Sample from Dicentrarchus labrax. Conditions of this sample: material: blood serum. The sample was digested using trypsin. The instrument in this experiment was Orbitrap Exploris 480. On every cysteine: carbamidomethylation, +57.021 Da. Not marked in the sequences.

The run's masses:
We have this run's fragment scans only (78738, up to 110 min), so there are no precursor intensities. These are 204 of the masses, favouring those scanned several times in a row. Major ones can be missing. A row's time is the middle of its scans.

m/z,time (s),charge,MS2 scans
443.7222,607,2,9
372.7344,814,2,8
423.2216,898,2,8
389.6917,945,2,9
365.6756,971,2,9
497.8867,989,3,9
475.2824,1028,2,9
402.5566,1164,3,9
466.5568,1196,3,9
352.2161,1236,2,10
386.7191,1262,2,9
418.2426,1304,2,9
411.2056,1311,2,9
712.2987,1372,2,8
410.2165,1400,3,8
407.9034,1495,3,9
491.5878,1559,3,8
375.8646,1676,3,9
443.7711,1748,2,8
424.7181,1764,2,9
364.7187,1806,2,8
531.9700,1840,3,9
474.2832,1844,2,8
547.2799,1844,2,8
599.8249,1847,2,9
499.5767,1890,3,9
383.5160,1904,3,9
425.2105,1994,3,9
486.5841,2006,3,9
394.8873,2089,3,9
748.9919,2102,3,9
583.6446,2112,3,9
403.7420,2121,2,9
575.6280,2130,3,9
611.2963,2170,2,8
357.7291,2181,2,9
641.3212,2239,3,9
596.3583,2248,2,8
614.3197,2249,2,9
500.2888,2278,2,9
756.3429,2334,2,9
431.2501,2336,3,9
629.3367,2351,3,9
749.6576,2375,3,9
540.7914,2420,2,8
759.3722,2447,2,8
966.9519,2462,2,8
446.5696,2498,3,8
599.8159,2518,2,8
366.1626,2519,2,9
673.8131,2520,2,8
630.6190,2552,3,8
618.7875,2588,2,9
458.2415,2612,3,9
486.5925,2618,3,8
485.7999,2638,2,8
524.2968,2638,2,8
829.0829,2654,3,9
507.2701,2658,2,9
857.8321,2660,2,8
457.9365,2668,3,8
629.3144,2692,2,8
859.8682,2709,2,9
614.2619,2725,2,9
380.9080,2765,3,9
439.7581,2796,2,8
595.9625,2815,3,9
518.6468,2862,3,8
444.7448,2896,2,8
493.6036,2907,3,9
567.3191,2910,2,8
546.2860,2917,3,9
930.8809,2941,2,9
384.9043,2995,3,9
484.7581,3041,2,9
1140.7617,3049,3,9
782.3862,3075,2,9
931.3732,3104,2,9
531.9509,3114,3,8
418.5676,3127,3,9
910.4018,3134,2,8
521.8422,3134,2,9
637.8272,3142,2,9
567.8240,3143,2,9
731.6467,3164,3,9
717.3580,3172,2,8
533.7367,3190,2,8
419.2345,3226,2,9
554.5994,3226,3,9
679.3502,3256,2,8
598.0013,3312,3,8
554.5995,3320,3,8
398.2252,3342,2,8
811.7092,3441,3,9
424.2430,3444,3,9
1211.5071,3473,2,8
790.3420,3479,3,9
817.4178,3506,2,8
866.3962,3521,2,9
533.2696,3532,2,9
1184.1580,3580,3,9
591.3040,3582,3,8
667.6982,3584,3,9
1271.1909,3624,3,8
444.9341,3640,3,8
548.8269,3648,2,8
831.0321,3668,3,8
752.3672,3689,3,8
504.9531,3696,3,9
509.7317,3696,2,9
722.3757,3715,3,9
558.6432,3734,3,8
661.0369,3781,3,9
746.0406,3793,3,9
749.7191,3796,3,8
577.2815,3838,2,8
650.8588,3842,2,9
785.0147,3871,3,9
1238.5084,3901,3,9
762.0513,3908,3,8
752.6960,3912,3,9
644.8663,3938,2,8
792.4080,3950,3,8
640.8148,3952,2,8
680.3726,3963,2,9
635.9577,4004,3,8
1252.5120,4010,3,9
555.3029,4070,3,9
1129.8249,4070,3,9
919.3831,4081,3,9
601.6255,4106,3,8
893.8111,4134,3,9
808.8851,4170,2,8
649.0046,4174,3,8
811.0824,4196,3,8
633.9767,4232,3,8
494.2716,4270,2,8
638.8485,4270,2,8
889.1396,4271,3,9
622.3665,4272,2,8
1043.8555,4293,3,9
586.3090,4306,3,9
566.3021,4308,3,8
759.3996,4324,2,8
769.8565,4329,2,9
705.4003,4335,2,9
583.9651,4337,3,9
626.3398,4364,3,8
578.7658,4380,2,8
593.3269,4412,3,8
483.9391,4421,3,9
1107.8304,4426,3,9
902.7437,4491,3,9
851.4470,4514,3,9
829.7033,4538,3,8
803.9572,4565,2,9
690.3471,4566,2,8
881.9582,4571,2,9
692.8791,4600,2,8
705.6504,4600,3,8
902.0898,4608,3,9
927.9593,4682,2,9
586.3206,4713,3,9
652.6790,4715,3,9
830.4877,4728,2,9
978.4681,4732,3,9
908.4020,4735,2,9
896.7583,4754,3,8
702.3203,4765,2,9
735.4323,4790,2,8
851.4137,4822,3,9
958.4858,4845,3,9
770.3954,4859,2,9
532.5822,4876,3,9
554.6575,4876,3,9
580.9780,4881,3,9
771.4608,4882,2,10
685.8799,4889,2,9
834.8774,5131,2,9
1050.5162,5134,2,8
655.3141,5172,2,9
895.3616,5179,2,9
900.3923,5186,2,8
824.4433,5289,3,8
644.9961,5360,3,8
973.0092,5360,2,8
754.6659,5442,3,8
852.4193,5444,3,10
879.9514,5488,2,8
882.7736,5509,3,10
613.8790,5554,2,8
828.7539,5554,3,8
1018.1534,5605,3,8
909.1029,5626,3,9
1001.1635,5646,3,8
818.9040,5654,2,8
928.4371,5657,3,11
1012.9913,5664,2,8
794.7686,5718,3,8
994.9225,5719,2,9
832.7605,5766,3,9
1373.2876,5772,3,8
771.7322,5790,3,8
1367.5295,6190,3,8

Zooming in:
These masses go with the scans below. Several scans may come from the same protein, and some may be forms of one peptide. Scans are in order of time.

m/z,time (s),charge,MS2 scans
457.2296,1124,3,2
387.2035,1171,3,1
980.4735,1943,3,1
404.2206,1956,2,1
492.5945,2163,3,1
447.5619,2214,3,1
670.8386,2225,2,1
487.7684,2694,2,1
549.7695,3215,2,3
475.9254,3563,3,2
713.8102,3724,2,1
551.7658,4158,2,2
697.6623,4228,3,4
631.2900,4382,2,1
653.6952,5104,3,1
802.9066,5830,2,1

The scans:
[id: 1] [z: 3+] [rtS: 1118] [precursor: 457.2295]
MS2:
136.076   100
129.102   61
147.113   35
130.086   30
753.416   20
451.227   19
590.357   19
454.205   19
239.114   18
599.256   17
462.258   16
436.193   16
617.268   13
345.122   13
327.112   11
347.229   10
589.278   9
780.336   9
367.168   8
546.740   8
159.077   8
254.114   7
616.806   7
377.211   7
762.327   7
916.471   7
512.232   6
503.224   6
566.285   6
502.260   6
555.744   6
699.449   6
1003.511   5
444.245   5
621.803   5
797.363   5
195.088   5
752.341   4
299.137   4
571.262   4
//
Shortlist: {"HTGASYYKDSLK": "99%"}
Protein: Ig-like domain-containing protein (A0A8C4NQM2)
Fragment annotation:
| m/z | ion |
|---|---|
| 136.076 | immonium Y |
| 129.102 | y1-H2O |
| 147.113 | y1 |
| 130.086 | y1-NH3 |
| 753.416 | y6 |
| 451.227 | p-H2O^3 |
| 590.357 | y5 |
| 454.205 | b5 |
| 239.114 | b2 |
| 599.256 | b6-H2O |
| 462.258 | y4 |
| 436.193 | b5-H2O |
| 617.268 | b6 |
| 347.229 | y3 |
| 780.336 | b7 |
| 367.168 | b4 |
| 546.740 | b10-H2O^2 |
| 159.077 | int. TG |
| 616.806 | y11^2 |
| 377.211 | y6^2 |
| 762.327 | b7-H2O |
| 916.471 | y7 |
| 512.232 | b9^2 |
| 503.224 | b9-H2O^2 |
| 566.285 | y10^2 |
| 502.260 | y8^2 |
| 555.744 | b10^2 |
| 1003.511 | y8 |
| 444.245 | y4-H2O |
| 752.341 | a7 |

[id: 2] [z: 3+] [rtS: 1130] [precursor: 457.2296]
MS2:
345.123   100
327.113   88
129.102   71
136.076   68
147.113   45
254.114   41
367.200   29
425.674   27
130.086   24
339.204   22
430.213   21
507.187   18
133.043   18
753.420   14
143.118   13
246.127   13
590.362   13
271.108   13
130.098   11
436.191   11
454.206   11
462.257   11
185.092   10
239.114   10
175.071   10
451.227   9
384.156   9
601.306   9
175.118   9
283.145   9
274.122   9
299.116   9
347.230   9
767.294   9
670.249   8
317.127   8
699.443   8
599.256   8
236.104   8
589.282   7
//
The same precursor as scan 1 and at about the same time. The peaks in common include scan 1's b2, b5, y1, y3, y4, y5 and y6.
Shortlist: {"HTGASYYKDSLK": "99%"}
Protein: Ig-like domain-containing protein (A0A8C4NQM2)
Fragment annotation:
| m/z | ion |
|---|---|
| 129.102 | y1-H2O |
| 136.076 | immonium Y |
| 147.113 | y1 |
| 130.086 | y1-NH3 |
| 753.420 | y6 |
| 590.362 | y5 |
| 436.191 | b5-H2O |
| 454.206 | b5 |
| 462.257 | y4 |
| 239.114 | b2 |
| 451.227 | p-H2O^3 |
| 347.230 | y3 |
| 599.256 | b6-H2O |

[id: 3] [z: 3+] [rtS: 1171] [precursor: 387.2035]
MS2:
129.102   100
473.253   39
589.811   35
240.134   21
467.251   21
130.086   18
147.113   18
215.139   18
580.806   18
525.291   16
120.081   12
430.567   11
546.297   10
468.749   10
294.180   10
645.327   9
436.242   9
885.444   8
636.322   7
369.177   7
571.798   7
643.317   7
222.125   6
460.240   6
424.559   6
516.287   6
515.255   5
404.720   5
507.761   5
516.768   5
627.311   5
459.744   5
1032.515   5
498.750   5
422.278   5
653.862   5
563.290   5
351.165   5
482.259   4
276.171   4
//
Shortlist: {"IEEELGDKAR": "60%", "GLGEKEAVNDK": "5%"}
The evidence is split between these peptides.
Protein: phosphopyruvate hydratase (eno1a, A0A8C4NVU4), if the peptide is right
Fragment annotation for the first candidate:
| m/z | ion |
|---|---|
| 215.139 | a2 |
| 546.297 | y5 |
| 515.255 | y9-NH3^2 |

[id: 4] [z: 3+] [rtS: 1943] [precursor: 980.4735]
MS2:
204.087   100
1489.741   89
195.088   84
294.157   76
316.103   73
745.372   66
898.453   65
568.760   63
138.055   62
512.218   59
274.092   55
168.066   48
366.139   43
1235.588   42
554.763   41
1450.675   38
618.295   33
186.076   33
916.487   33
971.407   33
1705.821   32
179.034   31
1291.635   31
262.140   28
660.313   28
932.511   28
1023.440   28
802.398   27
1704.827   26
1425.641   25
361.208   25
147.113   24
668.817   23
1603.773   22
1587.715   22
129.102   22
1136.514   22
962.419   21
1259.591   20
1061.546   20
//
Shortlist: {"GHVKPDDCNLVTNPTTEESEGKAVVDK": "75%"}
Fragment annotation:
| m/z | ion |
|---|---|
| 1489.741 | y14 |
| 195.088 | b2 |
| 294.157 | b3 |
| 745.372 | y14^2 |
| 568.760 | b10^2 |
| 512.218 | b9^2 |
| 1235.588 | b11 |
| 1450.675 | b13 |
| 618.295 | b11^2 |
| 1705.821 | y16 iso1 |
| 1291.635 | y12 |
| 262.140 | y2 |
| 660.313 | b12-NH3^2 |
| 932.511 | y9 |
| 1023.440 | b9 |
| 802.398 | y15^2 |
| 1704.827 | y16 |
| 361.208 | y3 |
| 147.113 | y1 |
| 668.817 | b12^2 |
| 1603.773 | y15 |
| 129.102 | y1-H2O |
| 1136.514 | b10 |
| 1259.591 | y23^2 |
| 1061.546 | y10 |

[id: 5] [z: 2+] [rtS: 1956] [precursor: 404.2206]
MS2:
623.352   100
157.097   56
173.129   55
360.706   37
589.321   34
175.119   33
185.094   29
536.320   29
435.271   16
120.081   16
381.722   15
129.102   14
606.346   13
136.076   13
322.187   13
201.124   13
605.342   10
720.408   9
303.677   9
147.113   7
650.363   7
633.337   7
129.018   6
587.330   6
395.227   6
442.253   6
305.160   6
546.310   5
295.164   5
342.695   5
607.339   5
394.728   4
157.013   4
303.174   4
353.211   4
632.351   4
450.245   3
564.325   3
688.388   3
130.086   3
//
Shortlist: {"SPSTLFR": "99%"}
Protein: Vitronectin a (vtna, A0A8P4GGY1)
Fragment annotation:
| m/z | ion |
|---|---|
| 623.352 | y5 |
| 157.097 | a2 |
| 360.706 | y6^2 |
| 175.119 | y1 |
| 185.094 | b2 |
| 536.320 | y4 |
| 435.271 | y3 |
| 120.081 | immonium F |
| 322.187 | y2 |
| 605.342 | y5-H2O |
| 720.408 | y6 |
| 305.160 | y2-NH3 |
| 303.174 | y5-H2O^2 |

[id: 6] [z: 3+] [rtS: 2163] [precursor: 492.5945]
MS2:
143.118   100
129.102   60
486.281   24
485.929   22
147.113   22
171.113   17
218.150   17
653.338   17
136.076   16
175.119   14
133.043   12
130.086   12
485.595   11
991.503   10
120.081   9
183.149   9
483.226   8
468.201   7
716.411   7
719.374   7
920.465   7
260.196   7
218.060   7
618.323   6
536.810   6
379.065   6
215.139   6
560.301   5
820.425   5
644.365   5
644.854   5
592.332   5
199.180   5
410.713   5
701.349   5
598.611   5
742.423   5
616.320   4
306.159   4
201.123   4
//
Shortlist: {"AVADKACNCLLLK": "99%"}
Protein: phosphopyruvate hydratase (eno1a, A0A8C4NVU4)
Fragment annotation:
| m/z | ion |
|---|---|
| 143.118 | a2 |
| 129.102 | y1-H2O |
| 147.113 | y1 |
| 171.113 | b2 |
| 653.338 | y11^2 |
| 133.043 | immonium C(cam) |
| 130.086 | y1-NH3 |
| 991.503 | y8 |
| 920.465 | y7 |
| 260.196 | y2 |
| 560.301 | y9^2 |

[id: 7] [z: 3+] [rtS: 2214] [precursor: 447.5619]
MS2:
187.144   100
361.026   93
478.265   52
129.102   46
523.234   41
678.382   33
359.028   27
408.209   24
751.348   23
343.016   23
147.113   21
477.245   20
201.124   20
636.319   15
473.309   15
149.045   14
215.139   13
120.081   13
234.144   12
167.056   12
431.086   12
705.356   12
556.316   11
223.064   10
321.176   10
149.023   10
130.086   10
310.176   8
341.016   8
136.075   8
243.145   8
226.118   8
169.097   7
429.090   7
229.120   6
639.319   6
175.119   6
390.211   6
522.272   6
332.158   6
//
Shortlist: {"NKFSIDLDSSSK": "99%"}
Protein: Ig-like domain-containing protein (A0A8C4NQM2)
Fragment annotation:
| m/z | ion |
|---|---|
| 129.102 | y1-H2O |
| 523.234 | y5 |
| 408.209 | y4 |
| 751.348 | y7 |
| 147.113 | y1 |
| 477.245 | b4 |
| 636.319 | y6 |
| 120.081 | immonium F |
| 234.144 | y2 |
| 705.356 | b6 |
| 321.176 | y3 |
| 130.086 | y1-NH3 |
| 243.145 | b2 |
| 226.118 | b2-NH3 |
| 390.211 | b3 |

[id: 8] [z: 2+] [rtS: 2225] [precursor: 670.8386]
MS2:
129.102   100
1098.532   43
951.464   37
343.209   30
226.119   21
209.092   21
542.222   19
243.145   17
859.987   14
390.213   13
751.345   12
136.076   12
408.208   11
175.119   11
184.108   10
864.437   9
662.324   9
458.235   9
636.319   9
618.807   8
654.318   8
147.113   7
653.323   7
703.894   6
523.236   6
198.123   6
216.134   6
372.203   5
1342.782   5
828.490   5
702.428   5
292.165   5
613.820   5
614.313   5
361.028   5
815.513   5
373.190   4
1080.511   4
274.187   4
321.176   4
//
The same neutral mass as scan 7, in a different charge state and at about the same time. Shared peaks include scan 7's b2, b3, y1, y3, y4, y5, y6 and y7.
Shortlist: {"NKFSIDLDSSSK": "99%"}
Protein: Ig-like domain-containing protein (A0A8C4NQM2)
Fragment annotation:
| m/z | ion |
|---|---|
| 129.102 | y1-H2O |
| 1098.532 | y10 |
| 951.464 | y9 |
| 226.119 | b2-NH3 |
| 243.145 | b2 |
| 390.213 | b3 |
| 751.345 | y7 |
| 408.208 | y4 |
| 864.437 | y8 |
| 662.324 | p-NH3^2 |
| 458.235 | b8-H2O^2 |
| 636.319 | y6 |
| 147.113 | y1 |
| 523.236 | y5 |
| 216.134 | y2-H2O |
| 372.203 | b3-H2O |
| 613.820 | y11^2 |
| 373.190 | b3-NH3 |
| 1080.511 | y10-H2O |
| 321.176 | y3 |

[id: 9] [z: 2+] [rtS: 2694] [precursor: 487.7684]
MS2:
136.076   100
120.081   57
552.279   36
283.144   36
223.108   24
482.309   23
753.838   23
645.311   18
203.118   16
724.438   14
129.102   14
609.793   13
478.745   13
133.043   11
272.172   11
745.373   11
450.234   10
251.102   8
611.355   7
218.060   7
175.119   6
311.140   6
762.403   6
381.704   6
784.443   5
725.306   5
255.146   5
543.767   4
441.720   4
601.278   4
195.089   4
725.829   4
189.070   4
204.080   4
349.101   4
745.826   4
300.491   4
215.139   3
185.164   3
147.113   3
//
Shortlist: {"SYLEPIPR": "99%"}
Protein: Vitronectin a (vtna, A0A8P4GGY1)
Fragment annotation:
| m/z | ion |
|---|---|
| 136.076 | immonium Y |
| 223.108 | a2 |
| 482.309 | y4 |
| 724.438 | y6 |
| 272.172 | y2 |
| 251.102 | b2 |
| 611.355 | y5 |
| 175.119 | y1 |
| 255.146 | y2-NH3 |

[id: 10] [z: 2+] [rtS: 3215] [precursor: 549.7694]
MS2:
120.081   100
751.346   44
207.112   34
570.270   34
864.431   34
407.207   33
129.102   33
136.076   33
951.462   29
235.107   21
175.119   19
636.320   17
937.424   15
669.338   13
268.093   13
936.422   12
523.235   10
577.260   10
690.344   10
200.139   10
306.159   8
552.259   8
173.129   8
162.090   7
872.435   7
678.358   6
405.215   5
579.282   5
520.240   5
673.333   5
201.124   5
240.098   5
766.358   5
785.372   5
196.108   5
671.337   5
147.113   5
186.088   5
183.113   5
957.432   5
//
Against scan 8, this peptide measures about 242.14 Da lighter. Recurring here: scan 8's y1, y5, y6, y7, y8 and y9.
Shortlist: {"FSIDLDSSSK": "99%"}
Protein: Ig-like domain-containing protein (A0A8C4NQM2)
Fragment annotation:
| m/z | ion |
|---|---|
| 120.081 | immonium F |
| 751.346 | y7 |
| 207.112 | a2 |
| 864.431 | y8 |
| 129.102 | y1-H2O |
| 951.462 | y9 |
| 235.107 | b2 |
| 636.320 | y6 |
| 523.235 | y5 |
| 173.129 | int. SI-CO |
| 201.124 | int. SI |
| 147.113 | y1 |
| 183.113 | int. SI-H2O |

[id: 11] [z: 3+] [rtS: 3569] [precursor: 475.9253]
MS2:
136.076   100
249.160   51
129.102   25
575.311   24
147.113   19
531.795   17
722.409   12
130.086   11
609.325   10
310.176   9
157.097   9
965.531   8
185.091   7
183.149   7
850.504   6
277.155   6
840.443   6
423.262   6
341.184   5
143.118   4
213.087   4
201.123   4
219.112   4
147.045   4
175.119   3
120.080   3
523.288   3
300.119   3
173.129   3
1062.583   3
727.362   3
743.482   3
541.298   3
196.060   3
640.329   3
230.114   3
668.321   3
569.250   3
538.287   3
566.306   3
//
Shortlist: {"YISPDKLADLYK": "99%"}
Protein: phosphopyruvate hydratase (eno1a, A0A8C4NVU4)
Fragment annotation:
| m/z | ion |
|---|---|
| 136.076 | immonium Y |
| 249.160 | a2 |
| 129.102 | y1-H2O |
| 575.311 | y10^2 |
| 147.113 | y1 |
| 531.795 | y9^2 |
| 722.409 | y6 |
| 130.086 | y1-NH3 |
| 609.325 | y5 |
| 310.176 | y2 |
| 157.097 | int. SP-CO |
| 965.531 | y8 |
| 185.091 | int. SP |
| 850.504 | y7 |
| 277.155 | b2 |
| 423.262 | y3 |
| 341.184 | int. PDK |
| 213.087 | int. PD |
| 201.123 | int. IS |
| 300.119 | int. SPD |
| 173.129 | int. IS-CO |
| 1062.583 | y9 |
| 640.329 | b11^2 |
| 538.287 | y4 |
| 566.306 | y10-H2O^2 |

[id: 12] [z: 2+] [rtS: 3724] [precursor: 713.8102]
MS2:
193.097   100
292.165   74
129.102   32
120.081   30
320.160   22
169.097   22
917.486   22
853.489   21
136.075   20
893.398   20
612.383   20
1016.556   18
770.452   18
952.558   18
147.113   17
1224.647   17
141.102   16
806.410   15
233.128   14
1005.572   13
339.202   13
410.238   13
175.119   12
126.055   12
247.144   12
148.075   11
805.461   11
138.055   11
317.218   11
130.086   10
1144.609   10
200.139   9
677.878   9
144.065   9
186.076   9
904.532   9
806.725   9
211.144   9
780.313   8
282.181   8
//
Shortlist: {"FDDGVLDDDYPR": "90%"}
Protein: Vitronectin a (vtna, A0A8P4GGY1)
Fragment annotation:
| m/z | ion |
|---|---|
| 120.081 | immonium F |
| 136.075 | immonium Y |
| 893.398 | y7 |
| 175.119 | y1 |
| 780.313 | y6 |

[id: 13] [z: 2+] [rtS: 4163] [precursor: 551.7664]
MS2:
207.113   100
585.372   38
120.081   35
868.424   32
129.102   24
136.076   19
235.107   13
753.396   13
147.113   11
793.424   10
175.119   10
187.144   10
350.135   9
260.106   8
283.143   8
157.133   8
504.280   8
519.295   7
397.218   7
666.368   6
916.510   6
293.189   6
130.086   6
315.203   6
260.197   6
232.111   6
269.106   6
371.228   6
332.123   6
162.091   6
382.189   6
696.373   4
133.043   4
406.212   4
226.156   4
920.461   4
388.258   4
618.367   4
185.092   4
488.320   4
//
Shortlist: {"SFDSFMQLK": "99%"}
Protein: Vitronectin a (vtna, A0A8P4GGY1)
Fragment annotation:
| m/z | ion |
|---|---|
| 207.113 | a2 |
| 120.081 | immonium F |
| 868.424 | y7 |
| 129.102 | y1-H2O |
| 235.107 | b2 |
| 753.396 | y6 |
| 147.113 | y1 |
| 350.135 | b3 |
| 260.106 | int. MQ |
| 519.295 | y4 |
| 666.368 | y5 |
| 130.086 | y1-NH3 |
| 260.197 | y2 |
| 232.111 | int. MQ-CO |
| 371.228 | y3-NH3 |
| 332.123 | b3-H2O |
| 388.258 | y3 |

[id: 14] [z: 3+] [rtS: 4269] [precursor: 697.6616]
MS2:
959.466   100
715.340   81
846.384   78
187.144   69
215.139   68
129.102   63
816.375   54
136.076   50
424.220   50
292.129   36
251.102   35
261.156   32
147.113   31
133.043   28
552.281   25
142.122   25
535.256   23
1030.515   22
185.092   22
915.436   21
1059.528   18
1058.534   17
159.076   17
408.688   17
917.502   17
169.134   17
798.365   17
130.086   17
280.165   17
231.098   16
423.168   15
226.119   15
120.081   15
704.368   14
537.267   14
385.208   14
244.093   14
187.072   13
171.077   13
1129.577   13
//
Shortlist: no reliable match

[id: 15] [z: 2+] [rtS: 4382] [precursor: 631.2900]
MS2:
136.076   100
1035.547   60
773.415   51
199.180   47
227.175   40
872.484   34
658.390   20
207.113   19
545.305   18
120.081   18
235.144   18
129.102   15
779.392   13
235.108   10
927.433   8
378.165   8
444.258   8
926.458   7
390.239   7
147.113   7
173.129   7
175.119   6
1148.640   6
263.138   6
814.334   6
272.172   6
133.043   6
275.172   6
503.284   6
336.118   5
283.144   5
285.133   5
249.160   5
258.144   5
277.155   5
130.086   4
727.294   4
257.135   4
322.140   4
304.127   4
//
Shortlist: {"GDYFFELDQK": "99%"}
Protein: Vitronectin a (vtna, A0A8P4GGY1)
Fragment annotation:
| m/z | ion |
|---|---|
| 136.076 | immonium Y |
| 120.081 | immonium F |
| 129.102 | y1-H2O |
| 779.392 | y6 |
| 926.458 | y7 |
| 147.113 | y1 |
| 275.172 | y2 |
| 503.284 | y4 |
| 336.118 | b3 |
| 258.144 | y2-NH3 |
| 130.086 | y1-NH3 |
Looks chimeric with: ILYVDLTATPR (2+, m/z 631.36): y1 175.119, b2 227.175, y2 272.172, b3 390.239, y4 444.258, y5 545.305, y6 658.390, y7 773.415, y8 872.484, y9 1035.547

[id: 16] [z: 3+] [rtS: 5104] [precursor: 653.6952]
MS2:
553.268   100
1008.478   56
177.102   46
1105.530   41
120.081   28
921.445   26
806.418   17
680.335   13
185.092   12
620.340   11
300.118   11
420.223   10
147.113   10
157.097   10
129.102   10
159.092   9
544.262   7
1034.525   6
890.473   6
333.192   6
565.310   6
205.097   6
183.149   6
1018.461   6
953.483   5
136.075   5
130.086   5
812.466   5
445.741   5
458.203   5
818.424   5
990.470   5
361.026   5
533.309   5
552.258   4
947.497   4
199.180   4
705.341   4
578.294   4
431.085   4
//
Shortlist: {"LIKDVWGISGPIDAAFTR": "90%"}
Protein: Vitronectin a (vtna, A0A8P4GGY1)
Fragment annotation:
| m/z | ion |
|---|---|
| 120.081 | immonium F |
| 680.335 | y6 |
| 159.092 | immonium W |
| 1034.525 | y10 |
| 890.473 | y8 |
| 565.310 | y5 |
| 812.466 | b7 |
| 445.741 | y8^2 |
| 947.497 | y9 |
| 199.180 | a2 |

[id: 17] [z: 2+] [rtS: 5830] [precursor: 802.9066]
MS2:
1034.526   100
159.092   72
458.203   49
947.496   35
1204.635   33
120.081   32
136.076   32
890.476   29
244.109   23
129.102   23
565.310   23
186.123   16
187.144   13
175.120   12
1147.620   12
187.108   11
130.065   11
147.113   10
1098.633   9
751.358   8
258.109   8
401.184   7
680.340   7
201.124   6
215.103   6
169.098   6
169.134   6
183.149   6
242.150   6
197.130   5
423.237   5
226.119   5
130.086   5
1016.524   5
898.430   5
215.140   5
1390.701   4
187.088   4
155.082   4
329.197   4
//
Relative to scan 16, the neutral mass is about 354.27 Da lighter. Recurring here: that scan's y5, y6, y8, y9 and y10. Shifted by that mass: scan 16's b7 to 458.203 (b4 here).
Shortlist: {"DVWGISGPIDAAFTR": "99%"}
Protein: Vitronectin a (vtna, A0A8P4GGY1)
Fragment annotation:
| m/z | ion |
|---|---|
| 1034.526 | y10 |
| 159.092 | immonium W |
| 458.203 | b4 |
| 947.496 | y9 |
| 1204.635 | y12 |
| 120.081 | immonium F |
| 890.476 | y8 |
| 244.109 | int. WG |
| 565.310 | y5 |
| 175.120 | y1 |
| 1147.620 | y11 |
| 187.108 | a2 |
| 258.109 | int. DAA |
| 401.184 | b3 |
| 680.340 | y6 |
| 201.124 | int. IS |
| 215.103 | b2 |
| 423.237 | y3 |
| 1016.524 | y10-H2O |
| 1390.701 | y13 |
| 155.082 | int. GP |

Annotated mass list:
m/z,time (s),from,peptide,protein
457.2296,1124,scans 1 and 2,HTGASYYKDSLK,Ig-like domain-containing protein (A0A8C4NQM2)
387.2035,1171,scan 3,IEEELGDKAR (uncertain),"eno1a, if the peptide is right"
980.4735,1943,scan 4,GHVKPDDCNLVTNPTTEESEGKAVVDK (uncertain),-
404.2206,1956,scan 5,SPSTLFR,vtna
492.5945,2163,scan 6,AVADKACNCLLLK,eno1a
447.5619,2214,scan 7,NKFSIDLDSSSK,Ig-like domain-containing protein (A0A8C4NQM2)
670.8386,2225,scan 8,NKFSIDLDSSSK,Ig-like domain-containing protein (A0A8C4NQM2)
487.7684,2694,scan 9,SYLEPIPR,vtna
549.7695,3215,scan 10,FSIDLDSSSK,Ig-like domain-containing protein (A0A8C4NQM2)
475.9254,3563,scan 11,YISPDKLADLYK,eno1a
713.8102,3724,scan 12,FDDGVLDDDYPR,vtna
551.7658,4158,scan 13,SFDSFMQLK,vtna
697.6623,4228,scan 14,no label,-
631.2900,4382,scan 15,GDYFFELDQK,vtna
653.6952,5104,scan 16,LIKDVWGISGPIDAAFTR,vtna
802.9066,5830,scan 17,DVWGISGPIDAAFTR,vtna

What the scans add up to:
- Scans 1, 2, 7, 8 and 10: 3 peptides of Ig-like domain-containing protein (A0A8C4NQM2). These scans cover residues 80-103 of its 143 residues.
- Scans 5, 9, 12, 13, 15, 16 and 17: 7 peptides of Vitronectin a (vtna, A0A8P4GGY1). These scans cover residues 191-199, 208-217, 226-243, 261-272, 331-337 and 506-513 of its 564 residues.
- Scans 6 and 11: 2 peptides of phosphopyruvate hydratase (eno1a, A0A8C4NVU4). These scans cover residues 270-281 and 342-354 of its 443 residues. Scan 3 may belong here too.